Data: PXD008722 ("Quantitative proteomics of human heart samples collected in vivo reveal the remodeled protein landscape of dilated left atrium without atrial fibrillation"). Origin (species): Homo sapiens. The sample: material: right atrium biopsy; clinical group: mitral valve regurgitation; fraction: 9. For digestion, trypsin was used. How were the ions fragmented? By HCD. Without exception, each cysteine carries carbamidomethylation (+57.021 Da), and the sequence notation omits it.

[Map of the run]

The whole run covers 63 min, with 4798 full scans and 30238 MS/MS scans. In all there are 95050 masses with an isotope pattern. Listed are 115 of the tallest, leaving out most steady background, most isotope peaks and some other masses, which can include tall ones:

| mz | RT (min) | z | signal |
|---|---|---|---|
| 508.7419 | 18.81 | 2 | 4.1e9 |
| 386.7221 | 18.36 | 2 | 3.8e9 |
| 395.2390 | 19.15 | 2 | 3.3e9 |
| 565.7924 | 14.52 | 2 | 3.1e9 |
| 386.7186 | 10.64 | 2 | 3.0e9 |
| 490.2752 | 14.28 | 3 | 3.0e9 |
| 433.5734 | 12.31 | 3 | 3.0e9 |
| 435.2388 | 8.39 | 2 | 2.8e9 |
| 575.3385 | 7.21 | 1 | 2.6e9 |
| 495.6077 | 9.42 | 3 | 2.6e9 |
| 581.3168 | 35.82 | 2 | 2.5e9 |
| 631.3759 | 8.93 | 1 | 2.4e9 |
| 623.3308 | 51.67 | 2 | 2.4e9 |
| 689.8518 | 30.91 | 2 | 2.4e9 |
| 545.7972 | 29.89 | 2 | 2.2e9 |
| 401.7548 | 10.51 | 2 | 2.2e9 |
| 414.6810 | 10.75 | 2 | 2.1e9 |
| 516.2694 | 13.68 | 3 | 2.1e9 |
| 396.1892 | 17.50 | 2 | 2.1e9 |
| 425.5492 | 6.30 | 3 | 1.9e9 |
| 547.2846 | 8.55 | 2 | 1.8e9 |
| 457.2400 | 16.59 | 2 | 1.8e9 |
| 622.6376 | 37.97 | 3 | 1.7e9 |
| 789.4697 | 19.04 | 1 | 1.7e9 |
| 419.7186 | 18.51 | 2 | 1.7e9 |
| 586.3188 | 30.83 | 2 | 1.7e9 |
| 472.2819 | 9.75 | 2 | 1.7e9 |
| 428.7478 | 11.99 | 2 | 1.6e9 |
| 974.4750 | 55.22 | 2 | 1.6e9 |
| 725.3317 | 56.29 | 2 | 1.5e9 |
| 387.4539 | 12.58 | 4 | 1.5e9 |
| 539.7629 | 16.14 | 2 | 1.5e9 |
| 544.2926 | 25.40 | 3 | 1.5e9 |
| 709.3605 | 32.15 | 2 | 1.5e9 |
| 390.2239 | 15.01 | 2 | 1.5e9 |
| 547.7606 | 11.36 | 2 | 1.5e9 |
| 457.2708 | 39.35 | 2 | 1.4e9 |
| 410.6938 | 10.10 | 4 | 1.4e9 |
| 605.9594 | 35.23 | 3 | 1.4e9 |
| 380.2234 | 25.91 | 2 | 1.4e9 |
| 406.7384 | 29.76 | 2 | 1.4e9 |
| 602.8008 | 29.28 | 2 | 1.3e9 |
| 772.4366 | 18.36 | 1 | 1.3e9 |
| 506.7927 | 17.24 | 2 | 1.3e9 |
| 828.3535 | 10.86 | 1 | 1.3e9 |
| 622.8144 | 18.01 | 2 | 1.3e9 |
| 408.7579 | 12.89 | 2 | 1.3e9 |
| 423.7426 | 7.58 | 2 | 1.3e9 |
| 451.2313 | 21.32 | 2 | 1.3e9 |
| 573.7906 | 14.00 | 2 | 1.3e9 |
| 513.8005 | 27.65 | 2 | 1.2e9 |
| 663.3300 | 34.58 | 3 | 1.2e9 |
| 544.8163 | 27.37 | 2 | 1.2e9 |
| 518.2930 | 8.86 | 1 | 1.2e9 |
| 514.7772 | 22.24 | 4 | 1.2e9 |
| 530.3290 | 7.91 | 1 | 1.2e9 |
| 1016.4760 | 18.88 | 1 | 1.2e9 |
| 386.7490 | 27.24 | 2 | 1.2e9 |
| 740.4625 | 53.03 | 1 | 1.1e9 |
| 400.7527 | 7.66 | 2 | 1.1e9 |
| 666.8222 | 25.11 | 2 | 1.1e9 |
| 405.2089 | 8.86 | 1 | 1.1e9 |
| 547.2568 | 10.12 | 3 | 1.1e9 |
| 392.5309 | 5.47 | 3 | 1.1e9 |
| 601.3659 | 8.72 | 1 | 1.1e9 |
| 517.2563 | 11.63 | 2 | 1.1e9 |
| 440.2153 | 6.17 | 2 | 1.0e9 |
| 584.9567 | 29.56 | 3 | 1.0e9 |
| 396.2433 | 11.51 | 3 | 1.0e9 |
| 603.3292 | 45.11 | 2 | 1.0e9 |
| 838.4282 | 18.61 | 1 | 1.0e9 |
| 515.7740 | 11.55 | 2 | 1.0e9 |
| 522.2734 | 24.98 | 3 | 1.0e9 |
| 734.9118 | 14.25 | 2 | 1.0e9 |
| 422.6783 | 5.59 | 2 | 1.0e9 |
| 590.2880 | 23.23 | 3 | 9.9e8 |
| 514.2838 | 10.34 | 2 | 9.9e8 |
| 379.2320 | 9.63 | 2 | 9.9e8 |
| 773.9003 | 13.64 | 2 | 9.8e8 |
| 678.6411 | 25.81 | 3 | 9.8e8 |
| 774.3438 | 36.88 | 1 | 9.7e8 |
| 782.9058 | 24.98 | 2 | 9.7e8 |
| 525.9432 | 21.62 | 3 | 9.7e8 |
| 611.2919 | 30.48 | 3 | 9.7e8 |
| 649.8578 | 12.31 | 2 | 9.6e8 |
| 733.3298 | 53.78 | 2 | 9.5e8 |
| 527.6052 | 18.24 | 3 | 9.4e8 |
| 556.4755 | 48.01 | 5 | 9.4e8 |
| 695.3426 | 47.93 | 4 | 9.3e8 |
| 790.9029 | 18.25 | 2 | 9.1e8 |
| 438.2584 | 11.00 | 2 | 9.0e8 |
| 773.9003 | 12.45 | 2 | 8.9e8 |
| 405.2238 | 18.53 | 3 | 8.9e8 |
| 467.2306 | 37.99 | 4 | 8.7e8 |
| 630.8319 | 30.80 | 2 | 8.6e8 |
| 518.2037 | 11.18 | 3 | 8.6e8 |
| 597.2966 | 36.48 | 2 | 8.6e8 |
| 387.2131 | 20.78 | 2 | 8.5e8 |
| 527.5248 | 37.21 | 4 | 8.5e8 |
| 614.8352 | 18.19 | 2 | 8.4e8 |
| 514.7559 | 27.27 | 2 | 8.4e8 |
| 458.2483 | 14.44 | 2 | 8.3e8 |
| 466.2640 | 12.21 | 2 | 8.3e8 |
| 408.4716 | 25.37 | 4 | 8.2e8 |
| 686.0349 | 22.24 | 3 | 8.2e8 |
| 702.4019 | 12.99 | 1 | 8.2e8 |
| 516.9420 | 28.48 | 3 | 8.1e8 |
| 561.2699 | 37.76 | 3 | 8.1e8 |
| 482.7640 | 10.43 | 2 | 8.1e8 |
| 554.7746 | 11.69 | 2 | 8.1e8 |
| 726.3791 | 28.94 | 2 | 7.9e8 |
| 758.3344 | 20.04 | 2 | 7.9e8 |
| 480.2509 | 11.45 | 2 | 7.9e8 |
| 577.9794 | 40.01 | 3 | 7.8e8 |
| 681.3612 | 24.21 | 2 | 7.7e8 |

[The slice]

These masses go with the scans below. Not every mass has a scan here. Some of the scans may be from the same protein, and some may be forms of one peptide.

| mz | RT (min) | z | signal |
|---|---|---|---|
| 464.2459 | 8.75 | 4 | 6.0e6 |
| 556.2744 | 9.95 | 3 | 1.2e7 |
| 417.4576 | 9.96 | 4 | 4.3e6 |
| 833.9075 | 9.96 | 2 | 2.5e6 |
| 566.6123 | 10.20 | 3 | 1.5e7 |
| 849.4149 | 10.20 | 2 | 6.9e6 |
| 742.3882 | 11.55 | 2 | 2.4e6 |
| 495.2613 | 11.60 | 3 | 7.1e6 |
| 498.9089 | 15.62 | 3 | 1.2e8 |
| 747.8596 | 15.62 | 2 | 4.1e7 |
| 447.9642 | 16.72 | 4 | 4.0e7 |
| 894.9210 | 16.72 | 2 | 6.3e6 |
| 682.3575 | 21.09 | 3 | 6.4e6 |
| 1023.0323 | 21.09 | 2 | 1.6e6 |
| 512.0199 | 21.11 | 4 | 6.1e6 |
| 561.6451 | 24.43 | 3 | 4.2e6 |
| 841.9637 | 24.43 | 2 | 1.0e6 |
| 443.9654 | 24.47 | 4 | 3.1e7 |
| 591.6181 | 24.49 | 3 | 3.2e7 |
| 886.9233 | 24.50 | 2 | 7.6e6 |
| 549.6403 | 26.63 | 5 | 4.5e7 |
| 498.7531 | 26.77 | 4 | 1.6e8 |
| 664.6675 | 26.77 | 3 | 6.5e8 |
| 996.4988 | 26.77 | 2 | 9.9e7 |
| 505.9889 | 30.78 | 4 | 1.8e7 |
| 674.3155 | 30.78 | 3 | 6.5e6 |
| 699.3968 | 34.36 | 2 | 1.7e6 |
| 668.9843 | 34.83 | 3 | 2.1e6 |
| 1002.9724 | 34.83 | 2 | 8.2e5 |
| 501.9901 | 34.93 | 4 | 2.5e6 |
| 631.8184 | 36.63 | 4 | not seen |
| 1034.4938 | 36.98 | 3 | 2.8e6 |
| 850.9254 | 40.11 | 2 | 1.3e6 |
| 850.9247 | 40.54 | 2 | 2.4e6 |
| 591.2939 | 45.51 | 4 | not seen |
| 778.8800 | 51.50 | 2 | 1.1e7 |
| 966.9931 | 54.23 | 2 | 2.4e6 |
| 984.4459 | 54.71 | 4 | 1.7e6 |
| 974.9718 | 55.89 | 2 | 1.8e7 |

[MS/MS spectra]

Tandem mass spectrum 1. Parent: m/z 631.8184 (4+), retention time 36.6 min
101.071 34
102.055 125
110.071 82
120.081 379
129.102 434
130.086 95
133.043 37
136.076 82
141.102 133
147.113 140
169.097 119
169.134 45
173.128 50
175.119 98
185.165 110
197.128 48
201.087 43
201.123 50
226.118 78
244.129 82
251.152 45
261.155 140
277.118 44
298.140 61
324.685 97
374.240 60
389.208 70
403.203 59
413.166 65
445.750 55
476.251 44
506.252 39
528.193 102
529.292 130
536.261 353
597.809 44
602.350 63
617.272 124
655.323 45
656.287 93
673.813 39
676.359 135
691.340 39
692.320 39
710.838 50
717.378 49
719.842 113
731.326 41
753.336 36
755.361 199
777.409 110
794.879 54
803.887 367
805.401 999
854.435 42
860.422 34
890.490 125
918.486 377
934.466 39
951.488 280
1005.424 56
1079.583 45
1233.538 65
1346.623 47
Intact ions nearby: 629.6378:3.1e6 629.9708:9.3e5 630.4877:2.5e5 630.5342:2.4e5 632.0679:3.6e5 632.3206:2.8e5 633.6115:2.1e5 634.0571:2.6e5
Assignment: LRCVFELPAEN(+0.98)DKPHDVEINK 0.99
Peak assignments:
147.113,y(1)
261.155,y(2)
374.240,y(3)
602.350,y(5)
717.378,y(6)
854.435,y(7)
951.488,y(8)
476.251,y(8)++
1079.583,y(9)
597.809,y(10)++
655.323,y(11)++
719.842,y(12)++
755.361,y(13)++
803.887,y(14)++
536.261,y(14)+++
860.422,y(15)++
529.292,b(4)
676.359,b(5)
805.401,b(6)
403.203,b(6)++
918.486,b(7)
129.102,y(1)-H2O
130.086,y(1)-NH3
244.129,y(2)-NH3
934.466,y(8)-NH3
710.838,y(12)-H2O++
794.879,y(14)-H2O++
777.409,a(6)
890.490,a(7)
141.102,int PA-CO
169.097,int PA
201.087,int AE
277.118,int FE
298.140,int PAE
413.166,int PAEN(+0.98)
528.193,int PAEN(+0.98)D
656.287,int PAEN(+0.98)DK
691.340,int PHDVEI
102.055,immonium E
110.071,immonium H
120.081,immonium F
133.043,immonium C(cam)

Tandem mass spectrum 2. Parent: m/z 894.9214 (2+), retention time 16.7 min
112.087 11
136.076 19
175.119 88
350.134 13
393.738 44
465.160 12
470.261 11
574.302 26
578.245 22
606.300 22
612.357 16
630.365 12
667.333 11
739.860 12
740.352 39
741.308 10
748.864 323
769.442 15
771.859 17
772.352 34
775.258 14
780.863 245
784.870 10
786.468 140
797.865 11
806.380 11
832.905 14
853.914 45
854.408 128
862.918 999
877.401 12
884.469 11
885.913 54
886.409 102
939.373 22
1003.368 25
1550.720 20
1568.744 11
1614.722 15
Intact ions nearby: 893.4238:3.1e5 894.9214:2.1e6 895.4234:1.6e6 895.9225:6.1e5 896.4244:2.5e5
Assignment: IDYGEYM(+15.99)DKNNVRR 0.90
Peak assignments:
175.119,y(1)
786.468,y(6)
606.300,y(9)++
780.863,y(12)++
578.245,b(5)
741.308,b(6)
1003.368,b(8)
1614.722,b(13)
769.442,y(6)-NH3
884.469,y(7)-NH3
574.302,y(9)-CH4SO++
748.864,y(12)-CH4SO++
771.859,y(12)-H2O++
772.352,y(12)-NH3++
939.373,b(8)-CH4SO
1550.720,b(13)-CH4SO
862.918,parent-CH4SO++
885.913,parent-H2O++
886.409,parent-NH3++
350.134,int YGE
465.160,int DYGE
112.087,immonium R-NH3
136.076,immonium Y

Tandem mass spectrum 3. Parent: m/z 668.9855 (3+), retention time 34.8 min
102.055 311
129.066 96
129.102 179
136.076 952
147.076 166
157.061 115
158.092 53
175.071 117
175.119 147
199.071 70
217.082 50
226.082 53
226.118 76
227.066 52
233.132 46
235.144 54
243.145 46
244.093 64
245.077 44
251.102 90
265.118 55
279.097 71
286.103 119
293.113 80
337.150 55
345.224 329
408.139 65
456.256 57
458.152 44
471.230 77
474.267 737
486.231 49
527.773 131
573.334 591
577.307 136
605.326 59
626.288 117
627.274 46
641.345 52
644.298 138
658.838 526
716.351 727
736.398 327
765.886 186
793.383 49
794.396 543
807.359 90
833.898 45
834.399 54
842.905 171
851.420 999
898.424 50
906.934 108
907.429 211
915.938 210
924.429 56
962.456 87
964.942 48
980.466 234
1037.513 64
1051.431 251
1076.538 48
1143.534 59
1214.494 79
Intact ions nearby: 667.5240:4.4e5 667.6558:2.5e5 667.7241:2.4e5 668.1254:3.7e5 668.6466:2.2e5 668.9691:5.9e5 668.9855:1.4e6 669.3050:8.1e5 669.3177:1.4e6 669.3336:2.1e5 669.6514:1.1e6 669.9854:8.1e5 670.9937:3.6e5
Assignment: SSENGVDYVIMGMPHRGR 0.99
Peak assignments:
175.119,y(1)
471.230,y(8)++
527.773,y(9)++
577.307,y(10)++
658.838,y(11)++
716.351,y(12)++
765.886,y(13)++
794.396,y(14)++
851.420,y(15)++
915.938,y(16)++
175.071,b(2)
158.092,y(1)-NH3
605.326,y(5)-NH3
793.383,y(7)-NH3
924.429,y(8)-NH3
1037.513,y(9)-NH3
842.905,y(15)-NH3++
906.934,y(16)-H2O++
907.429,y(16)-NH3++
157.061,b(2)-H2O
286.103,b(3)-H2O
458.152,b(5)-NH3
147.076,a(2)
199.071,int SE-H2O
217.082,int SE
226.082,int EN-H2O
244.093,int EN
251.102,int DY-CO
279.097,int DY
102.055,immonium E
136.076,immonium Y

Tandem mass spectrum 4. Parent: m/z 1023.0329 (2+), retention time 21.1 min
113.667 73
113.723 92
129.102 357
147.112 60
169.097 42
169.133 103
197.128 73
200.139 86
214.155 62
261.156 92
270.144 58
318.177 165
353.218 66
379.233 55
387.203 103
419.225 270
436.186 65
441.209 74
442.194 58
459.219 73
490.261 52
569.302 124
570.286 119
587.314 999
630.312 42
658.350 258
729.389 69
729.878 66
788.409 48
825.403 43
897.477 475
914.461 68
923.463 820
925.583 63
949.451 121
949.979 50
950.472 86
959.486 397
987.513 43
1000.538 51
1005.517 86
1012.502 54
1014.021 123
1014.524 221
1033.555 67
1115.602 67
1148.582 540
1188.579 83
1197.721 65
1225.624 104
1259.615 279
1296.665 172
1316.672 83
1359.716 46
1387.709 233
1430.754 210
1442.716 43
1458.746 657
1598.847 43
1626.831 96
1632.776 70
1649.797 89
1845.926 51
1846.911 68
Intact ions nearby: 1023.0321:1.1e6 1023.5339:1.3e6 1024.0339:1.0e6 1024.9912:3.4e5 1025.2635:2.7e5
Assignment: AKPVW(+3.99)YAGRDPAAAPATGNK 0.90
Peak assignments:
147.112,y(1)
261.156,y(2)
318.177,y(3)
419.225,y(4)
490.261,y(5)
587.314,y(6)
658.350,y(7)
729.389,y(8)
897.477,y(10)
1012.502,y(11)
1225.624,y(13)
1296.665,y(14)
1649.797,y(16)
825.403,y(16)++
1845.926,y(18)
923.463,y(18)++
987.513,y(19)++
200.139,b(2)
1033.555,b(9)
1148.582,b(10)
1316.672,b(12)
1387.709,b(13)
1458.746,b(14)
729.878,b(14)++
1626.831,b(16)
949.979,b(19)++
129.102,y(1)-H2O
570.286,y(6)-NH3
1632.776,y(16)-NH3
914.461,y(18)-H2O++
379.233,b(4)-NH3
569.302,b(5)-NH3
1359.716,a(13)
1430.754,a(14)
1598.847,a(16)
1014.021,parent-H2O++
1014.524,parent-NH3++
169.097,int PA
169.133,int PV-CO
197.128,int PV
270.144,int PAT
387.203,int PVW(+3.99)
441.209,int PATGN

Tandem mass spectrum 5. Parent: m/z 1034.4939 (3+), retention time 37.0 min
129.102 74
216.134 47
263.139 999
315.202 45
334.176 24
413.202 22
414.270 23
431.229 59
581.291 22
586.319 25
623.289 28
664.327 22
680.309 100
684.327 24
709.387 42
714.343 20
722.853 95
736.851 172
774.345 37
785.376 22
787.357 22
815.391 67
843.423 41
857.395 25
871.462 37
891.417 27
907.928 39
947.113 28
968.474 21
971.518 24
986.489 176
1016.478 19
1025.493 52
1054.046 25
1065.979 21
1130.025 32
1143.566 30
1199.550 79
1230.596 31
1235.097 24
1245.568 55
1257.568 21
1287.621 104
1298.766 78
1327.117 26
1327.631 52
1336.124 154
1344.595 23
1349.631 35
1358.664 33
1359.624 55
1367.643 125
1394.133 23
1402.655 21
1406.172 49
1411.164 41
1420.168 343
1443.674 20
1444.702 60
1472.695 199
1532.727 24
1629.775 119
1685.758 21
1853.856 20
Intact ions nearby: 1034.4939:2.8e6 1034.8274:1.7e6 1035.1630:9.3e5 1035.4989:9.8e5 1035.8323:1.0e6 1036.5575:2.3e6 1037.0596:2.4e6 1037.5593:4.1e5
Assignment: SKVVGDREN(+0.98)GSDNLPSSAGSGDKPLSDPAPF 0.98
Peak assignments:
263.139,y(2)
334.176,y(3)
431.229,y(4)
843.423,y(8)
971.518,y(9)
1143.566,y(11)
1230.596,y(12)
1287.621,y(13)
1358.664,y(14)
1532.727,y(16)
1629.775,y(17)
815.391,y(17)++
1344.595,y(27)++
1394.133,y(28)++
1443.674,y(29)++
216.134,b(2)
315.202,b(3)
414.270,b(4)
586.319,b(6)
871.462,b(8)
986.489,b(9)
1245.568,b(12)
623.289,b(12)++
680.309,b(13)++
1472.695,b(14)
736.851,b(14)++
785.376,b(15)++
907.928,b(18)++
1065.979,b(22)++
1130.025,b(23)++
1235.097,b(25)++
1336.124,b(27)++
1420.168,b(29)++
714.343,y(15)-H2O++
968.474,b(9)-H2O
1025.493,b(10)-H2O
1853.856,b(19)-H2O
1327.117,b(27)-H2O++
1411.164,b(29)-H2O++
1444.702,a(14)
413.202,int PLSD
581.291,int PLSDPA

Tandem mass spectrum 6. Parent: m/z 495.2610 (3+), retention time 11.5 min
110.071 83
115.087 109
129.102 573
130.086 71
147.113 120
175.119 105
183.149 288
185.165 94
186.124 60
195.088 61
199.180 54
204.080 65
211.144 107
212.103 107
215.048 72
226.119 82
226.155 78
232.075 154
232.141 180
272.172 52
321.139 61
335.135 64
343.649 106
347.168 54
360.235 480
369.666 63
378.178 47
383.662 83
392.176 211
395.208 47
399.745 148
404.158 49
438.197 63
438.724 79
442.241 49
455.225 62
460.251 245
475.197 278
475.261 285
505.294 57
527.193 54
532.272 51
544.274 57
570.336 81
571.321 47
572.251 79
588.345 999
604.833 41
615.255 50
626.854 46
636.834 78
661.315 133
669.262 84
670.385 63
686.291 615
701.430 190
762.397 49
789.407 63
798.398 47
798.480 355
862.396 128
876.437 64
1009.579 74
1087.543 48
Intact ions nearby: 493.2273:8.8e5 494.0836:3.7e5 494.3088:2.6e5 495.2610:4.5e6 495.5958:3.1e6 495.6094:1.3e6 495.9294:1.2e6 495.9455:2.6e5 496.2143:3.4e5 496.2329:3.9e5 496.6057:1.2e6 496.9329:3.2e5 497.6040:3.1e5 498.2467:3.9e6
Assignment: ACKDPNPIIDGRK 0.99
Peak assignments:
147.113,y(1)
360.235,y(3)
475.261,y(4)
588.345,y(5)
701.430,y(6)
798.480,y(7)
399.745,y(7)++
1009.579,y(9)
505.294,y(9)++
626.854,y(11)++
232.075,b(2)
475.197,b(4)
572.251,b(5)
686.291,b(6)
343.649,b(6)++
392.176,b(7)++
129.102,y(1)-H2O
130.086,y(1)-NH3
570.336,y(5)-H2O
571.321,y(5)-NH3
669.262,b(6)-NH3
335.135,b(6)-NH3++
383.662,b(7)-NH3++
204.080,a(2)
183.149,int PI-CO
211.144,int PI
212.103,int PN
404.158,int CKD
442.241,int IDGR
455.225,int KDPN

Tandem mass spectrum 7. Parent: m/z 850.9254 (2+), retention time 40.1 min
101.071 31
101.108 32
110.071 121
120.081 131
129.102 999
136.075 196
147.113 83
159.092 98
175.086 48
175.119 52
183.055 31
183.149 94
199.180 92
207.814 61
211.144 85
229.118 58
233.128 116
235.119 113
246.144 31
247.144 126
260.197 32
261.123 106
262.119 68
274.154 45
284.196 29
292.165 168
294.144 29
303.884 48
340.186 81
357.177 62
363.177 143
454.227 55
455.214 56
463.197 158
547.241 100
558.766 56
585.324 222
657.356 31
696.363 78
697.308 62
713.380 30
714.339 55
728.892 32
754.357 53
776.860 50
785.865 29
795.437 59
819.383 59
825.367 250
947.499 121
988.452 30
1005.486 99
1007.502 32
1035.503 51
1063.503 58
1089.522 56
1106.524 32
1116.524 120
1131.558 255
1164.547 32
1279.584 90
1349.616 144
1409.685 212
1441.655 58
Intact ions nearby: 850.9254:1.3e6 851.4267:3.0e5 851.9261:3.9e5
Assignment: KYPYW(+15.99)PHQPIENL 0.35
Peak assignments:
246.144,y(2)
585.324,y(5)
713.380,y(6)
947.499,y(8)
1409.685,y(11)
292.165,b(2)
754.357,b(5)
1116.524,b(8)
558.766,b(8)++
229.118,y(2)-NH3
357.177,y(3)-H2O
696.363,y(6)-NH3
1131.558,y(9)-H2O
274.154,b(2)-H2O
776.860,b(12)-NH3++
101.108,a(1)
340.186,int PIE
363.177,int PHQ
454.227,int PIEN
463.197,int PYW(+15.99)
697.308,int PYW(+15.99)PH
825.367,int PYW(+15.99)PHQ
101.071,immonium Q
110.071,immonium H
136.075,immonium Y
159.092,immonium W

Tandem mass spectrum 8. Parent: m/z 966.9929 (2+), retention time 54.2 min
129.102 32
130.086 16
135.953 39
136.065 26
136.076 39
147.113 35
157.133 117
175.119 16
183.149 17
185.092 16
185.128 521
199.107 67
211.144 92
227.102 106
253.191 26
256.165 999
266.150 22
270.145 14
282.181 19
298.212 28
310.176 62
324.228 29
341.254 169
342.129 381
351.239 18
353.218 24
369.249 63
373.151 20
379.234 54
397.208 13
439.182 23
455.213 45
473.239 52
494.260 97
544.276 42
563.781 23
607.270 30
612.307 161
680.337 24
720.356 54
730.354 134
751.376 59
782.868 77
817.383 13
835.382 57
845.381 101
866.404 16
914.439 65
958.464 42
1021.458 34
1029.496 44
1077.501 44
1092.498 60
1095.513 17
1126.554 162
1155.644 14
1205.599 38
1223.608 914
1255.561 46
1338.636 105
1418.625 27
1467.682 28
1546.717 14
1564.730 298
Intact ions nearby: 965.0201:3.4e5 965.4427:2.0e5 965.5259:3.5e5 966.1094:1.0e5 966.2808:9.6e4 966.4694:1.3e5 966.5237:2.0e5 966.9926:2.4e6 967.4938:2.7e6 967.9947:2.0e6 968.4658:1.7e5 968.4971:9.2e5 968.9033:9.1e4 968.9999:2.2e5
Assignment: LAALPEN(+0.98)PPAIDWAYYK 0.99
Peak assignments:
147.113,y(1)
310.176,y(2)
473.239,y(3)
544.276,y(4)
730.354,y(5)
845.381,y(6)
958.464,y(7)
1029.496,y(8)
1126.554,y(9)
563.781,y(9)++
1223.608,y(10)
612.307,y(10)++
1338.636,y(11)
1467.682,y(12)
1564.730,y(13)
782.868,y(13)++
185.128,b(2)
256.165,b(3)
369.249,b(4)
129.102,y(1)-H2O
130.086,y(1)-NH3
1205.599,y(10)-H2O
1546.717,y(13)-H2O
351.239,b(4)-H2O
157.133,a(2)
341.254,a(4)
183.149,int LP-CO
199.107,int PE-CO
211.144,int LP
227.102,int PE
266.150,int PPA
282.181,int ALP
342.129,int PEN(+0.98)
353.218,int AALP
373.151,int DWA
379.234,int PPAI
397.208,int PAID
439.182,int PEN(+0.98)P
455.213,int LPEN(+0.98)
494.260,int PPAID
607.270,int PEN(+0.98)PPA
680.337,int PPAIDW
136.076,immonium Y

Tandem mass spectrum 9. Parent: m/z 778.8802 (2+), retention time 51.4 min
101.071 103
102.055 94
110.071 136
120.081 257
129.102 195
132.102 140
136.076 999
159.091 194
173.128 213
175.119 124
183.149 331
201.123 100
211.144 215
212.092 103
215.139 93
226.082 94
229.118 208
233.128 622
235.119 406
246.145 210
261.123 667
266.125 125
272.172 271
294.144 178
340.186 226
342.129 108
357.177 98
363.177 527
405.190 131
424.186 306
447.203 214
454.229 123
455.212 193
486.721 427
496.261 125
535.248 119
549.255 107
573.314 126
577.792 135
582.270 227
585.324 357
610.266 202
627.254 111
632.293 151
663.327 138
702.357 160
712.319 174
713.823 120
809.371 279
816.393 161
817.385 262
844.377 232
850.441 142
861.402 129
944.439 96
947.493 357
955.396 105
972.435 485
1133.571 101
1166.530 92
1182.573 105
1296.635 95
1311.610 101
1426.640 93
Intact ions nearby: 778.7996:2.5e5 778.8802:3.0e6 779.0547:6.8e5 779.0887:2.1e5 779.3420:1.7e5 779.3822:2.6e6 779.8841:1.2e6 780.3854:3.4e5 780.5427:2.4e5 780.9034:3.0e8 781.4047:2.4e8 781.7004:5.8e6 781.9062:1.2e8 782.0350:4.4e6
Assignment: YPYWPHQPIENL 0.99
Peak assignments:
132.102,y(1)
246.145,y(2)
585.324,y(5)
850.441,y(7)
947.493,y(8)
1133.571,y(9)
1296.635,y(10)
261.123,b(2)
424.186,b(3)
610.266,b(4)
844.377,b(6)
972.435,b(7)
486.721,b(7)++
535.248,b(8)++
1182.573,b(9)
1311.610,b(10)
229.118,y(2)-NH3
357.177,y(3)-H2O
233.128,a(2)
582.270,a(4)
944.439,a(7)
183.149,int PI-CO
211.144,int PI
235.119,int PH
266.125,int HQ
340.186,int PIE
363.177,int PHQ
447.203,int PYW
454.229,int PIEN
549.255,int WPHQ
573.314,int PHQPI
702.357,int PHQPIE
809.371,int PYWPHQ
101.071,immonium Q
102.055,immonium E
110.071,immonium H
136.076,immonium Y
159.091,immonium W

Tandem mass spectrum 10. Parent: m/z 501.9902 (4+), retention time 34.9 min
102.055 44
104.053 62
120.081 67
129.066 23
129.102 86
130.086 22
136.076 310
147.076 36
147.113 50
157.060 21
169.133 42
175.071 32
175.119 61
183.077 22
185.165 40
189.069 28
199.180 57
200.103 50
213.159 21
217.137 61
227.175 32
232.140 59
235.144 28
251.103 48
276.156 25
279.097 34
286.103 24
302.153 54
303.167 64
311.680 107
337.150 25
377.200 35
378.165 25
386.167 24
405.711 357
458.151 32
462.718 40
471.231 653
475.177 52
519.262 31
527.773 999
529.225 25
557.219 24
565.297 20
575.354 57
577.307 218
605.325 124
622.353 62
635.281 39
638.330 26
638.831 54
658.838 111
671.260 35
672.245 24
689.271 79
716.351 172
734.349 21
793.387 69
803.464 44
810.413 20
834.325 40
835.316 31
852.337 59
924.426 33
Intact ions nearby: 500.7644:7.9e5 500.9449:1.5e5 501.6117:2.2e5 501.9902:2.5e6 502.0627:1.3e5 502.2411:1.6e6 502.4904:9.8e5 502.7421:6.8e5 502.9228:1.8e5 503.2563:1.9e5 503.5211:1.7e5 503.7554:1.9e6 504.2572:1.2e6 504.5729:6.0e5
The same neutral mass as scan 3, at another charge and at about the same time. Recurring here: scan 3's b(2), y(1), y(8)++, y(9)++, y(10)++, y(11)++ and y(12)++.
Assignment: SSENGVDYVIMGMPHRGR 0.99
Peak assignments:
175.119,y(1)
232.140,y(2)
130.086,y(3)+++
622.353,y(5)
311.680,y(5)++
377.200,y(6)++
810.413,y(7)
405.711,y(7)++
471.231,y(8)++
527.773,y(9)++
577.307,y(10)++
658.838,y(11)++
716.351,y(12)++
175.071,b(2)
475.177,b(5)
689.271,b(7)
852.337,b(8)
605.325,y(5)-NH3
303.167,y(5)-NH3++
793.387,y(7)-NH3
924.426,y(8)-NH3
462.718,y(8)-NH3++
519.262,y(9)-NH3++
157.060,b(2)-H2O
286.103,b(3)-H2O
458.151,b(5)-NH3
557.219,b(6)-NH3
671.260,b(7)-H2O
672.245,b(7)-NH3
834.325,b(8)-H2O
835.316,b(8)-NH3
147.076,a(2)
185.165,int VI-CO
189.069,int MG
213.159,int VI
251.103,int DY-CO
279.097,int DY
302.153,int IMG
378.165,int VDY
386.167,int NGVD
102.055,immonium E
104.053,immonium M
136.076,immonium Y

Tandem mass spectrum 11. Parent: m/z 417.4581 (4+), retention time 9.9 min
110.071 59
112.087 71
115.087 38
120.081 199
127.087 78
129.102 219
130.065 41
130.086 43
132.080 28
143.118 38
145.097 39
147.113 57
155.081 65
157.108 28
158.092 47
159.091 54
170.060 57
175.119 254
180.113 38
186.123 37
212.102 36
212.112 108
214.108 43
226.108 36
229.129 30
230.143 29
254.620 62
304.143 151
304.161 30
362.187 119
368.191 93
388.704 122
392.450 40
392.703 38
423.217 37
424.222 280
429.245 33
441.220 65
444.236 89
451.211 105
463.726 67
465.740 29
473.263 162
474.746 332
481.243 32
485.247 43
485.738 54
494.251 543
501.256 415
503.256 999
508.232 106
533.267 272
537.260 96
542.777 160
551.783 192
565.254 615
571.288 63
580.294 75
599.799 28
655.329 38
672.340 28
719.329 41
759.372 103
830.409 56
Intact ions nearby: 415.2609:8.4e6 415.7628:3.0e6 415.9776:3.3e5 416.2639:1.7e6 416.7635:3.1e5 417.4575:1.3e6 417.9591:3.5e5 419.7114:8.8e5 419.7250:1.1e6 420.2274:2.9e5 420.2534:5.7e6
Assignment: RM(+15.99)FGGPGTASRPSSSR 0.99
Peak assignments:
175.119,y(1)
533.267,y(5)
388.704,y(7)++
424.222,y(8)++
474.746,y(9)++
503.256,y(10)++
551.783,y(11)++
368.191,y(11)+++
580.294,y(12)++
304.143,b(2)
451.211,b(3)
226.108,b(3)++
508.232,b(4)
254.620,b(4)++
565.254,b(5)
719.329,b(7)
157.108,y(1)-H2O
158.092,y(1)-NH3
672.340,y(6)-NH3
759.372,y(7)-NH3
830.409,y(8)-NH3
465.740,y(9)-H2O++
494.251,y(10)-H2O++
542.777,y(11)-H2O++
571.288,y(12)-H2O++
599.799,y(13)-H2O++
444.236,b(4)-CH4SO
501.256,b(5)-CH4SO
655.329,b(7)-CH4SO
423.217,a(3)
537.260,a(5)
127.087,int GP-CO
155.081,int GP
212.102,int GGP
112.087,immonium R-NH3
120.081,immonium F

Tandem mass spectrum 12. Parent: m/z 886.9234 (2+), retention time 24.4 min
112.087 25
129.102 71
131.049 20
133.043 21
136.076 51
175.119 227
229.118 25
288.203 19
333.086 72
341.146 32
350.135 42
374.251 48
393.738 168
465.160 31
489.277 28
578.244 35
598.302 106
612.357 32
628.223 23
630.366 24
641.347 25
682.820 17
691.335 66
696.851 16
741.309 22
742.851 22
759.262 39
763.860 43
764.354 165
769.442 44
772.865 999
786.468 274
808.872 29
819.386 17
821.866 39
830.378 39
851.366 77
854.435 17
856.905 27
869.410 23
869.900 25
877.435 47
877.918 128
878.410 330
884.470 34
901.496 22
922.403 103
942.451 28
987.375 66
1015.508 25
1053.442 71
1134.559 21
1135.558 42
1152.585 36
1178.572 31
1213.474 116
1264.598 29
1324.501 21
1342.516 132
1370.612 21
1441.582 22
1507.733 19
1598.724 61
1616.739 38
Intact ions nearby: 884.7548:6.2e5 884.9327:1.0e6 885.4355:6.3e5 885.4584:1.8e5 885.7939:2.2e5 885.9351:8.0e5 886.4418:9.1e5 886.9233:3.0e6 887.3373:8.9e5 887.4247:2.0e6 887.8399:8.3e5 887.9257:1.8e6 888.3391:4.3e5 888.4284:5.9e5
Compared with scan 2, the neutral mass is about 16.00 Da lighter. Shared peaks include scan 2's b(5), b(6), y(1) and y(6). Moved by the same mass, divided by the ion's charge: scan 2's b(8) to 987.375, b(13) to 1598.724, y(9)++ to 598.302, y(12)++ to 772.865.
Assignment: IDYGEYMDKNNVRR 0.99
Peak assignments:
175.119,y(1)
786.468,y(6)
901.496,y(7)
598.302,y(9)++
691.335,y(11)++
772.865,y(12)++
830.378,y(13)++
229.118,b(2)
578.244,b(5)
741.309,b(6)
987.375,b(8)
1598.724,b(13)
641.347,y(5)-NH3
769.442,y(6)-NH3
884.470,y(7)-NH3
1015.508,y(8)-NH3
1178.572,y(9)-NH3
682.820,y(11)-NH3++
763.860,y(12)-H2O++
764.354,y(12)-NH3++
821.866,y(13)-NH3++
877.918,parent-H2O++
878.410,parent-NH3++
350.135,int YGE
465.160,int DYGE
112.087,immonium R-NH3
136.076,immonium Y

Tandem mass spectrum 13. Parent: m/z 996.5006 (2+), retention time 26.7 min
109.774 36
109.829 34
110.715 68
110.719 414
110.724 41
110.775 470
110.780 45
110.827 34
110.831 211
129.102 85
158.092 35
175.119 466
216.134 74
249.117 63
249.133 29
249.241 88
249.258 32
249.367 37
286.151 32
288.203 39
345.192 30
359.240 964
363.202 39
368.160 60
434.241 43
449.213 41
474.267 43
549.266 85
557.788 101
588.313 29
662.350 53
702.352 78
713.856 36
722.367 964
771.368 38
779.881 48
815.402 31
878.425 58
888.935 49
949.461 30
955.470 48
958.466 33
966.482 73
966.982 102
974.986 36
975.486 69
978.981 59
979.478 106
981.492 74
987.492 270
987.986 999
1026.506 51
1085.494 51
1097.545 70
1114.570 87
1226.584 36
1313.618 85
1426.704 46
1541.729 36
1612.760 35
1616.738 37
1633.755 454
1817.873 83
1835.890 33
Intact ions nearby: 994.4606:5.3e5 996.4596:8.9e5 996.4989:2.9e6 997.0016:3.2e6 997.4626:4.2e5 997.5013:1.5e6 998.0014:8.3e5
Assignment: SKFADLSEAANRNNDALR 0.99
Peak assignments:
175.119,y(1)
288.203,y(2)
359.240,y(3)
474.267,y(4)
588.313,y(5)
702.352,y(6)
1114.570,y(10)
557.788,y(10)++
722.367,y(13)++
779.881,y(14)++
815.402,y(15)++
888.935,y(16)++
216.134,b(2)
363.202,b(3)
434.241,b(4)
549.266,b(5)
662.350,b(6)
878.425,b(8)
949.461,b(9)
1633.755,b(15)
1817.873,b(17)
158.092,y(1)-NH3
955.470,y(8)-NH3
1026.506,y(9)-NH3
1097.545,y(10)-NH3
1226.584,y(11)-NH3
1313.618,y(12)-NH3
1426.704,y(13)-NH3
713.856,y(13)-NH3++
1541.729,y(14)-NH3
771.368,y(14)-NH3++
1612.760,y(15)-NH3
345.192,b(3)-H2O
1616.738,b(15)-NH3
987.492,parent-H2O++
987.986,parent-NH3++

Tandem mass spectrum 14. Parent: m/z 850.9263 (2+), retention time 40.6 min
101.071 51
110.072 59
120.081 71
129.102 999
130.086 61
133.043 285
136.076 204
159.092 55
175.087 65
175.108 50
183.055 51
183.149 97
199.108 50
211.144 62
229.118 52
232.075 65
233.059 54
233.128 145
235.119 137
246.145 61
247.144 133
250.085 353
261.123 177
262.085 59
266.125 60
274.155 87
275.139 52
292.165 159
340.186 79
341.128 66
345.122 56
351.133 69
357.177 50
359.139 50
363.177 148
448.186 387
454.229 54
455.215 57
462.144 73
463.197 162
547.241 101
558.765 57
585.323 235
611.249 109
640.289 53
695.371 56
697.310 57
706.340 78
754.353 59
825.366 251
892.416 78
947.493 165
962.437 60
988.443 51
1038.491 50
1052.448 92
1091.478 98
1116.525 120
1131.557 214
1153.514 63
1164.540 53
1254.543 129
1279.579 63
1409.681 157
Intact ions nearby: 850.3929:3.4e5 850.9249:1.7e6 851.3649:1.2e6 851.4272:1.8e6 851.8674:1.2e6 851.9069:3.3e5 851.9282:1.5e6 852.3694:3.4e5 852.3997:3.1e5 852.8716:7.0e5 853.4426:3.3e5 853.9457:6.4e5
Assignment: KYPYW(+15.99)PHQPIENL 0.35
Peak assignments:
246.145,y(2)
585.323,y(5)
947.493,y(8)
1409.681,y(11)
292.165,b(2)
754.353,b(5)
1116.525,b(8)
558.765,b(8)++
229.118,y(2)-NH3
357.177,y(3)-H2O
695.371,y(6)-H2O
1131.557,y(9)-H2O
274.155,b(2)-H2O
275.139,b(2)-NH3
340.186,int PIE
363.177,int PHQ
454.229,int PIEN
463.197,int PYW(+15.99)
697.310,int PYW(+15.99)PH
825.366,int PYW(+15.99)PHQ
101.071,immonium Q
110.072,immonium H
136.076,immonium Y
159.092,immonium W

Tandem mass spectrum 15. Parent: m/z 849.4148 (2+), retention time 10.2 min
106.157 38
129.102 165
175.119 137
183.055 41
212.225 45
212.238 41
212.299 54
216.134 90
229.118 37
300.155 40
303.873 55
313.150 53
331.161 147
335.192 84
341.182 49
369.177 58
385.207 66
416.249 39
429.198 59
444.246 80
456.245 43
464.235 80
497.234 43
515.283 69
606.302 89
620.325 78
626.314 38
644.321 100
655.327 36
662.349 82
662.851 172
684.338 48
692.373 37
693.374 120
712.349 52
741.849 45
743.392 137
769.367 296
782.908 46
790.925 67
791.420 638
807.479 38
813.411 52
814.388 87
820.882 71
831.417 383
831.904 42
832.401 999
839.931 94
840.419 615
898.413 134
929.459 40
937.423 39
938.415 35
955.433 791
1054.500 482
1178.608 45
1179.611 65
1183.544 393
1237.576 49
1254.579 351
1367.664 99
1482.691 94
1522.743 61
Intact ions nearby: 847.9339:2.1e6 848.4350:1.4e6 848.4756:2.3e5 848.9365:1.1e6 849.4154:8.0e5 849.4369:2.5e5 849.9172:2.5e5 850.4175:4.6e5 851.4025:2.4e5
Assignment: SKDLAEVGEGGGHSQAR 0.99
Peak assignments:
175.119,y(1)
655.327,y(6)
712.349,y(7)
769.367,y(8)
898.413,y(9)
955.433,y(10)
1054.500,y(11)
1183.544,y(12)
1254.579,y(13)
1367.664,y(14)
684.338,y(14)++
1482.691,y(15)
741.849,y(15)++
216.134,b(2)
331.161,b(3)
444.246,b(4)
515.283,b(5)
644.321,b(6)
743.392,b(7)
929.459,b(9)
1237.576,b(13)
937.423,y(10)-H2O
938.415,y(10)-NH3
313.150,b(3)-H2O
626.314,b(6)-H2O
416.249,a(4)
229.118,int DL
300.155,int DLA
429.198,int DLAE

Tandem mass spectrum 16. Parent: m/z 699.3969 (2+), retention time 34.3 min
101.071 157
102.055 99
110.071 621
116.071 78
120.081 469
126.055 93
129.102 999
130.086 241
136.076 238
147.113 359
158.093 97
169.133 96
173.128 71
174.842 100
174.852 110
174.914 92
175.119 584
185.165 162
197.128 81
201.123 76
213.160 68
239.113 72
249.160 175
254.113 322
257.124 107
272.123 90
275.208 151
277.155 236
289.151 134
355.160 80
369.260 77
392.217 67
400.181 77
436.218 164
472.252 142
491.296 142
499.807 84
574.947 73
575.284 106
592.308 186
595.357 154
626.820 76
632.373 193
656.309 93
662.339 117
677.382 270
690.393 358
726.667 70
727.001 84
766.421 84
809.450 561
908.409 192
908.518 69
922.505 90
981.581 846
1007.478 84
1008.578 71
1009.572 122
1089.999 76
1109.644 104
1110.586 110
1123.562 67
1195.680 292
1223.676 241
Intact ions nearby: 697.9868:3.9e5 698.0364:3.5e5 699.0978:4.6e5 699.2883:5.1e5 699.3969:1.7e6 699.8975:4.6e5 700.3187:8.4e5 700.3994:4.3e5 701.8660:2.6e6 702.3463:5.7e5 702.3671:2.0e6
Assignment: (+42.01)-TQQPLRGVTSLR 0.99
Peak assignments:
175.119,y(1)
632.373,y(6)
499.807,y(9)++
272.123,b(2)
400.181,b(3)
766.421,b(6)
922.505,b(8)
1110.586,b(10)
1223.676,b(11)
158.093,y(1)-NH3
981.581,y(9)-NH3
491.296,y(9)-NH3++
1109.644,y(10)-NH3
254.113,b(2)-H2O
592.308,b(5)-H2O
116.071,a(1)
1195.680,a(11)
690.393,parent-H2O++
101.071,immonium Q

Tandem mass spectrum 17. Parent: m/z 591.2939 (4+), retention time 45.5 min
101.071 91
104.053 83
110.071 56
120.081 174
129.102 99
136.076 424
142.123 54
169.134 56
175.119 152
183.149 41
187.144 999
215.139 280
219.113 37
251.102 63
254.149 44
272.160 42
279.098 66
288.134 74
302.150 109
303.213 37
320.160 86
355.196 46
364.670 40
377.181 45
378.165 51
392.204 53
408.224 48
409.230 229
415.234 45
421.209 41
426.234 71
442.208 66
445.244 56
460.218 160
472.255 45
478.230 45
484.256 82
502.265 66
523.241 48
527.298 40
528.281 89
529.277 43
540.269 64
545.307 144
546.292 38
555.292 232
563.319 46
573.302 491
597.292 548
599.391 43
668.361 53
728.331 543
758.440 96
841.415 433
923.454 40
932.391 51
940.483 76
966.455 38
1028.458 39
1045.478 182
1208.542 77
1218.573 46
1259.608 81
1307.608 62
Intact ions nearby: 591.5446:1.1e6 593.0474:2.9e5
Assignment: TIIDKSSENGVDYVIMGMPHR 0.99
Peak assignments:
175.119,y(1)
409.230,y(3)
540.269,y(4)
597.292,y(5)
728.331,y(6)
364.670,y(6)++
841.415,y(7)
421.209,y(7)++
940.483,y(8)
1218.573,y(10)
215.139,b(2)
1259.608,b(12)
392.204,y(3)-NH3
523.241,y(4)-NH3
923.454,y(8)-NH3
187.144,a(2)
251.102,int DY-CO
279.098,int DY
378.165,int VDY
104.053,immonium M
110.071,immonium H
136.076,immonium Y

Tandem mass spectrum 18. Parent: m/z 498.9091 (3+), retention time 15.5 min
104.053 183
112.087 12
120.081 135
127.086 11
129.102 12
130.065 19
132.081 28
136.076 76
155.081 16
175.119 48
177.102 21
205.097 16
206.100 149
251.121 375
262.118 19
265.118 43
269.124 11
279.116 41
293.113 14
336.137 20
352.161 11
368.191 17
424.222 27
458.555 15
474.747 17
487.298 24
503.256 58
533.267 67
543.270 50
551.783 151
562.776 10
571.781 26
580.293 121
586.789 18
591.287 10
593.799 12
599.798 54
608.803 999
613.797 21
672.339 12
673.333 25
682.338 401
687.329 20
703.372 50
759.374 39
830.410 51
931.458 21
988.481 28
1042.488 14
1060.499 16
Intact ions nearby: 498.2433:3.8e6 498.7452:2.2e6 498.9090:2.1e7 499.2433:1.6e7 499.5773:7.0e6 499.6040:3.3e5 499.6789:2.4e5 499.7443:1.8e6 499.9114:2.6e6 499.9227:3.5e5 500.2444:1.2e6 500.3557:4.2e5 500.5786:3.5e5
Against scan 11, this peptide measures about 172.10 Da lighter. Shared peaks include that scan's y(1), y(5), y(8)++, y(9)++, y(10)++, y(11)++ and y(12)++. Moved by the same mass: scan 11's b(3) to 279.116 (b(2) here), b(4) to 336.137 (b(3) here).
Assignment: MFGGPGTASRPSSSR 0.99
Peak assignments:
175.119,y(1)
533.267,y(5)
424.222,y(8)++
474.747,y(9)++
503.256,y(10)++
551.783,y(11)++
580.293,y(12)++
608.803,y(13)++
682.338,y(14)++
279.116,b(2)
336.137,b(3)
672.339,y(6)-NH3
759.374,y(7)-NH3
830.410,y(8)-NH3
931.458,y(9)-NH3
988.481,y(10)-NH3
543.270,y(11)-NH3++
571.781,y(12)-NH3++
599.798,y(13)-H2O++
673.333,y(14)-H2O++
251.121,a(2)
127.086,int GP-CO
155.081,int GP
177.102,int FG-CO
205.097,int FG
262.118,int FGG
269.124,int GGPG
104.053,immonium M
112.087,immonium R-NH3
120.081,immonium F

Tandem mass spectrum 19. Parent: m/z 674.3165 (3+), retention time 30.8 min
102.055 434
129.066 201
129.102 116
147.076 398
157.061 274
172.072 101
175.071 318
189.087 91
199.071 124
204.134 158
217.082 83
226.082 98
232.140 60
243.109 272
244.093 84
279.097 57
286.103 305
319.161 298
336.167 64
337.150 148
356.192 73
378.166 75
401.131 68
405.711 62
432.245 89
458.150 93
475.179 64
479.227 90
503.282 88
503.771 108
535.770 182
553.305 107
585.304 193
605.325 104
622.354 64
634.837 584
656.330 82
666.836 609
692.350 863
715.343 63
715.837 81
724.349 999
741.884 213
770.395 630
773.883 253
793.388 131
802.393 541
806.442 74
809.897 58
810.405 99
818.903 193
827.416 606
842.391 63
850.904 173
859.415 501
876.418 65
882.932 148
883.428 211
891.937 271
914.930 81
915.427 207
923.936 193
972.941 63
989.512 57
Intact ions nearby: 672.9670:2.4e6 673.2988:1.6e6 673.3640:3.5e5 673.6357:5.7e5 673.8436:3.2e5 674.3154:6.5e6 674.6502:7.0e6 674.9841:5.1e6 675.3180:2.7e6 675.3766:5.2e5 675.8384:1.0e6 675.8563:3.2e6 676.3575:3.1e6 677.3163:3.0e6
Compared with scan 3, this peptide measures about 15.99 Da heavier. Shared peaks include that scan's b(2). Shifted by that mass, divided by the ion's charge: that scan's y(8)++ to 479.227, y(9)++ to 535.770, y(10)++ to 585.304, y(11)++ to 666.836, y(12)++ to 724.349.
Assignment: SSENGVDYVIM(+15.99)GMPHRGR 0.98
Peak assignments:
232.140,y(2)
622.354,y(5)
405.711,y(7)++
479.227,y(8)++
535.770,y(9)++
585.304,y(10)++
666.836,y(11)++
724.349,y(12)++
773.883,y(13)++
802.393,y(14)++
859.415,y(15)++
923.936,y(16)++
175.071,b(2)
475.179,b(5)
605.325,y(5)-NH3
793.388,y(7)-NH3
503.771,y(9)-CH4SO++
553.305,y(10)-CH4SO++
634.837,y(11)-CH4SO++
692.350,y(12)-CH4SO++
715.343,y(12)-H2O++
715.837,y(12)-NH3++
741.884,y(13)-CH4SO++
770.395,y(14)-CH4SO++
827.416,y(15)-CH4SO++
850.904,y(15)-NH3++
891.937,y(16)-CH4SO++
914.930,y(16)-H2O++
915.427,y(16)-NH3++
157.061,b(2)-H2O
286.103,b(3)-H2O
401.131,b(4)-NH3
458.150,b(5)-NH3
147.076,a(2)
172.072,int NG
189.087,int SE-CO
199.071,int SE-H2O
217.082,int SE
226.082,int EN-H2O
244.093,int EN
279.097,int DY
378.166,int VDY
102.055,immonium E

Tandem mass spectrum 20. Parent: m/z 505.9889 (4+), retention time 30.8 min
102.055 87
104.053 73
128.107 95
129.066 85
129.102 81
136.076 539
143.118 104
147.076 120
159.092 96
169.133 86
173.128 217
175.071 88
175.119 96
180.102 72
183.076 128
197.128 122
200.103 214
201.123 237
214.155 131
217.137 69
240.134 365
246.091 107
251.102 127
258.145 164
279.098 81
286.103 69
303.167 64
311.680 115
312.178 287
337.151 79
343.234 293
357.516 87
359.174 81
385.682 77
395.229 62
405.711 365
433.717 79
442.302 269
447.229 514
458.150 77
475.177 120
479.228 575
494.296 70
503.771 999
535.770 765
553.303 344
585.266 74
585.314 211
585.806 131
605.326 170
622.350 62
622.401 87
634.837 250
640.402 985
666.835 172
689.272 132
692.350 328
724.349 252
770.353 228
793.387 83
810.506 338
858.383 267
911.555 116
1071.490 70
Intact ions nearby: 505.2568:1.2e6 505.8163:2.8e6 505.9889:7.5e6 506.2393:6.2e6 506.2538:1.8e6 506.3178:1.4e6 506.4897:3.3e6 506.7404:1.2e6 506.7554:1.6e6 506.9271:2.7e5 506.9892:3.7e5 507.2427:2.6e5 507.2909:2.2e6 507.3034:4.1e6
The same neutral mass as scan 19, at another charge and at about the same time. The peaks in common include that scan's b(2), b(5), y(5), y(7)++, y(8)++, y(9)++, y(11)++ and y(12)++.
Assignment: SSENGVDYVIM(+15.99)GMPHRGR 0.98
Peak assignments:
175.119,y(1)
622.350,y(5)
311.680,y(5)++
405.711,y(7)++
479.228,y(8)++
535.770,y(9)++
357.516,y(9)+++
666.835,y(11)++
724.349,y(12)++
175.071,b(2)
475.177,b(5)
689.272,b(7)
605.326,y(5)-NH3
303.167,y(5)-NH3++
793.387,y(7)-NH3
447.229,y(8)-CH4SO++
503.771,y(9)-CH4SO++
634.837,y(11)-CH4SO++
692.350,y(12)-CH4SO++
286.103,b(3)-H2O
458.150,b(5)-NH3
147.076,a(2)
102.055,immonium E
104.053,immonium M
136.076,immonium Y

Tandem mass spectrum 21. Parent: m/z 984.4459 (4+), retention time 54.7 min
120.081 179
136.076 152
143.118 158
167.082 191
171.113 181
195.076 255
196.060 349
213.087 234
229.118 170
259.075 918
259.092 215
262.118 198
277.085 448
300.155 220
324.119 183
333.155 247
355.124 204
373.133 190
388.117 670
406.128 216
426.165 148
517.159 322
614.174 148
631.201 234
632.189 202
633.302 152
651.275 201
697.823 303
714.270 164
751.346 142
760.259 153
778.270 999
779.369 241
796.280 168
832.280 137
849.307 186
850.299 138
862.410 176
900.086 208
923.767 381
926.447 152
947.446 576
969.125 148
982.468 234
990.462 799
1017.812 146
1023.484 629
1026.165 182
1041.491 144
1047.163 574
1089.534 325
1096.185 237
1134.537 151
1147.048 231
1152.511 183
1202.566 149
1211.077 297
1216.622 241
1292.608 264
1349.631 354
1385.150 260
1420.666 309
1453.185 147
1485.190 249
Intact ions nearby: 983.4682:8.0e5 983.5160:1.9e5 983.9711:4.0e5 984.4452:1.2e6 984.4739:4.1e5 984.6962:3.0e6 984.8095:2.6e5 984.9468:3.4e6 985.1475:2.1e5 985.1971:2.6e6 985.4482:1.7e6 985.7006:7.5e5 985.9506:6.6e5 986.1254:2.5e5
Assignment: EM(+15.99)EENFAVEAANYQDTIGRLQDEIQNMKEEM(+15.99)AR 0.98
Peak assignments:
651.275,y(5)
779.369,y(6)
1152.511,y(9)
633.302,y(10)++
697.823,y(11)++
982.468,y(16)++
1089.534,y(18)++
1147.048,y(19)++
1211.077,y(20)++
1292.608,y(21)++
1349.631,y(22)++
900.086,y(22)+++
1385.150,y(23)++
923.767,y(23)+++
1420.666,y(24)++
947.446,y(24)+++
1485.190,y(25)++
990.462,y(25)+++
1023.484,y(26)+++
1047.163,y(27)+++
1096.185,y(28)+++
277.085,b(2)
406.128,b(3)
796.280,b(6)
1202.566,y(20)-NH3++
1453.185,y(25)-CH4SO++
213.087,b(2)-CH4SO
259.075,b(2)-H2O
388.117,b(3)-H2O
517.159,b(4)-H2O
631.201,b(5)-H2O
632.189,b(5)-NH3
778.270,b(6)-H2O
849.307,b(7)-H2O
850.299,b(7)-NH3
143.118,int AV-CO
171.113,int AV
229.118,int VE
259.092,int EE
262.118,int NF
300.155,int AVE
333.155,int NFA
355.124,int EEN-H2O
373.133,int EEN
120.081,immonium F
136.076,immonium Y

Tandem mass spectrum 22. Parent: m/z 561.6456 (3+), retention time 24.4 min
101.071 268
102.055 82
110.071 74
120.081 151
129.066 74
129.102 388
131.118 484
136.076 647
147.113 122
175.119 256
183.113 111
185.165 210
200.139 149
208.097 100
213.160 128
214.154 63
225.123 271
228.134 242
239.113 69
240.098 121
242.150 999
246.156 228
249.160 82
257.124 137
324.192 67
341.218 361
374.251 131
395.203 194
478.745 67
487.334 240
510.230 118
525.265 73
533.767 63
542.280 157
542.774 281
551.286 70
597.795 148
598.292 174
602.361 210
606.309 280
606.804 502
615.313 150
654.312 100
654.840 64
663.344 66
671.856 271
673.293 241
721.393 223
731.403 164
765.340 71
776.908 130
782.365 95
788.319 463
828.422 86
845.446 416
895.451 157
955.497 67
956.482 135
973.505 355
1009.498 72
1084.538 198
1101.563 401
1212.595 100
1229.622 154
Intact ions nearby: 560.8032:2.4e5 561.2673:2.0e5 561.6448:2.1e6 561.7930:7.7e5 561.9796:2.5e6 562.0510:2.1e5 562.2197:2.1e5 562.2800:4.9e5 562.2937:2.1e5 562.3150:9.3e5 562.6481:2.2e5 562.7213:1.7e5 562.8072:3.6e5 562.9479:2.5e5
Assignment: IQVLQQQNEDLKAR 0.99
Peak assignments:
175.119,y(1)
246.156,y(2)
374.251,y(3)
487.334,y(4)
602.361,y(5)
731.403,y(6)
845.446,y(7)
973.505,y(8)
1101.563,y(9)
551.286,y(9)++
1229.622,y(10)
615.313,y(10)++
671.856,y(11)++
721.393,y(12)++
242.150,b(2)
341.218,b(3)
828.422,y(7)-NH3
955.497,y(8)-H2O
956.482,y(8)-NH3
478.745,y(8)-NH3++
1084.538,y(9)-NH3
542.280,y(9)-H2O++
542.774,y(9)-NH3++
1212.595,y(10)-NH3
606.309,y(10)-H2O++
606.804,y(10)-NH3++
663.344,y(11)-NH3++
776.908,y(13)-NH3++
225.123,b(2)-NH3
324.192,b(3)-NH3
214.154,a(2)
185.165,int VL-CO
200.139,int KA
213.160,int VL
228.134,int QV
257.124,int QQ
101.071,immonium Q
102.055,immonium E
Another precursor seems to contribute: DGYDYDGYR/2 at m/z 562.22, with y(3) 395.203, y(4) 510.230, y(5) 673.293, y(6) 788.319

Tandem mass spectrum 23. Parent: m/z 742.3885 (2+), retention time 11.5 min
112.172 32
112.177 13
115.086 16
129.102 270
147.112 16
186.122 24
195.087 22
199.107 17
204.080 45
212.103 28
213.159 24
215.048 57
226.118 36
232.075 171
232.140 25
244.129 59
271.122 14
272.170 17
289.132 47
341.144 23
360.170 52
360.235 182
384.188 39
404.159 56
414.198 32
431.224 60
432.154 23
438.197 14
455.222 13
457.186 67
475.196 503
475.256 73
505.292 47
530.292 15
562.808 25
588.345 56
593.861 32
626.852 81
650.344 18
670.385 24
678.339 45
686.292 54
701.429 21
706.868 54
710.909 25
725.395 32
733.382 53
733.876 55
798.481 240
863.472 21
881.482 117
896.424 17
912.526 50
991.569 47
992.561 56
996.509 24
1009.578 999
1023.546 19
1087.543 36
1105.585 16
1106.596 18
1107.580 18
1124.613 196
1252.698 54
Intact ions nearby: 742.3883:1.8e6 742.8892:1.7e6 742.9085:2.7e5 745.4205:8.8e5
Same neutral mass as scan 6, in a different charge state and at about the same time. Shared peaks include scan 6's y(1), y(3), y(5), y(6), y(7), y(9), y(9)++ and y(11)++.
Assignment: ACKDPNPIIDGRK 0.99
Peak assignments:
147.112,y(1)
360.235,y(3)
588.345,y(5)
701.429,y(6)
798.481,y(7)
912.526,y(8)
1009.578,y(9)
505.292,y(9)++
1124.613,y(10)
562.808,y(10)++
1252.698,y(11)
626.852,y(11)++
706.868,y(12)++
232.075,b(2)
360.170,b(3)
475.196,b(4)
686.292,b(6)
896.424,b(8)
129.102,y(1)-H2O
991.569,y(9)-H2O
1106.596,y(10)-H2O
1107.580,y(10)-NH3
457.186,b(4)-H2O
204.080,a(2)
733.382,parent-H2O++
733.876,parent-NH3++
212.103,int PN
244.129,int KD
289.132,int CK
404.159,int CKD
455.222,int KDPN

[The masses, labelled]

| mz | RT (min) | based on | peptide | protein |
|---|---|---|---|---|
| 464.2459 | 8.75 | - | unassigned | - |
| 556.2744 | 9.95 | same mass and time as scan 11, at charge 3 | RM(+15.99)FGGPGTASRPSSSR | VIM |
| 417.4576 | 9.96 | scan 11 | RM(+15.99)FGGPGTASRPSSSR | VIM |
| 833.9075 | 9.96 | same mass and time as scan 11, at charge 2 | RM(+15.99)FGGPGTASRPSSSR | VIM |
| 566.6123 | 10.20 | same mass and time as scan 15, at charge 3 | SKDLAEVGEGGGHSQAR | TNKS1BP1 |
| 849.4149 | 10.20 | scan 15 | SKDLAEVGEGGGHSQAR | TNKS1BP1 |
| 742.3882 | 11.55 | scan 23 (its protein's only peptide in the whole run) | ACKDPNPIIDGRK | RBM24 (or a close relative) (rests on one peptide) |
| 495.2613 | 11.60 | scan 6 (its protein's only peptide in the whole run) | ACKDPNPIIDGRK | RBM24 (or a close relative) (rests on one peptide) |
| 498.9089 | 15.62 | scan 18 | MFGGPGTASRPSSSR | VIM |
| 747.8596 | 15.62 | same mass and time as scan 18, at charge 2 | MFGGPGTASRPSSSR | VIM |
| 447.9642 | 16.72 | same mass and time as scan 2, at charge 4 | IDYGEYM(+15.99)DKNNVRR | SSBP1 |
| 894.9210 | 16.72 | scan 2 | IDYGEYM(+15.99)DKNNVRR | SSBP1 |
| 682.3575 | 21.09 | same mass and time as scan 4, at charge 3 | AKPVW(+3.99)YAGRDPAAAPATGNK | OGDH |
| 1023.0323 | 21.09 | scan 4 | AKPVW(+3.99)YAGRDPAAAPATGNK | OGDH |
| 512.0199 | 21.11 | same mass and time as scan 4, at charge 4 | AKPVW(+3.99)YAGRDPAAAPATGNK | OGDH |
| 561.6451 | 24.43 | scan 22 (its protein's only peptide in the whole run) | IQVLQQQNEDLKAR | MTUS2 (rests on one peptide) |
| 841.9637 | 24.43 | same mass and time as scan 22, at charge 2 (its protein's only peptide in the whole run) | IQVLQQQNEDLKAR | MTUS2 (rests on one peptide) |
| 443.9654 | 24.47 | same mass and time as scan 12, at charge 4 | IDYGEYMDKNNVRR | SSBP1 |
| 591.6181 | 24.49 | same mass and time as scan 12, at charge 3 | IDYGEYMDKNNVRR | SSBP1 |
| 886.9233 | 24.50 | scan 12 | IDYGEYMDKNNVRR | SSBP1 |
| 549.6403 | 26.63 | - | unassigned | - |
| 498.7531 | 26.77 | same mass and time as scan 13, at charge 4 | SKFADLSEAANRNNDALR | VIM |
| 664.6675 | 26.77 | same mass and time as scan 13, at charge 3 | SKFADLSEAANRNNDALR | VIM |
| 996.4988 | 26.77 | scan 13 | SKFADLSEAANRNNDALR | VIM |
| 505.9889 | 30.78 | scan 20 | SSENGVDYVIM(+15.99)GMPHRGR | OGDH |
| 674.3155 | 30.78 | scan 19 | SSENGVDYVIM(+15.99)GMPHRGR | OGDH |
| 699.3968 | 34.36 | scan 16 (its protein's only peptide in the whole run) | (+42.01)-TQQPLRGVTSLR | WDR45 (rests on one peptide) |
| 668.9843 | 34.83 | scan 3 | SSENGVDYVIMGMPHRGR | OGDH |
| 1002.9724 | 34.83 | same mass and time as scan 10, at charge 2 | SSENGVDYVIMGMPHRGR | OGDH |
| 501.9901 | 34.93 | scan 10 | SSENGVDYVIMGMPHRGR | OGDH |
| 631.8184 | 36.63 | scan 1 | LRCVFELPAEN(+0.98)DKPHDVEINK | VAPB |
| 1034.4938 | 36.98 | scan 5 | SKVVGDREN(+0.98)GSDNLPSSAGSGDKPLSDPAPF | TPD52L2 |
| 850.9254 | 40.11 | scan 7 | KYPYW(+15.99)PHQPIENL (only a guess) | ATP5PD, if the peptide is right |
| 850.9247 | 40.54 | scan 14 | KYPYW(+15.99)PHQPIENL (only a guess) | ATP5PD, if the peptide is right |
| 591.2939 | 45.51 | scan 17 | TIIDKSSENGVDYVIMGMPHR | OGDH |
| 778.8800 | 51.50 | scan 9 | YPYWPHQPIENL | ATP5PD |
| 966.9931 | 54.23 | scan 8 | LAALPEN(+0.98)PPAIDWAYYK | ATP5PD |
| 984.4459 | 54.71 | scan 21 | EM(+15.99)EENFAVEAANYQDTIGRLQDEIQNMKEEM(+15.99)AR | VIM |
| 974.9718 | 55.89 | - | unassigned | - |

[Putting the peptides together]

- Scans 3, 4, 10, 17, 19 and 20: 3 peptides of 2-oxoglutarate dehydrogenase complex component E1 (OGDH, Q02218). These scans cover residues 292-314 and 980-999 of its 1023 residues.
- Scans 8 and 9: 2 peptides of ATP synthase peripheral stalk subunit d, mitochondrial (ATP5PD, O75947). These scans cover residues 42-58 and 150-161 of its 161 residues. Scans 7 and 14 may belong here too.
- Scans 11, 13, 18 and 21: 4 peptides of Vimentin (VIM, P08670). These scans cover residues 13-28, 293-310 and 346-378 of its 466 residues.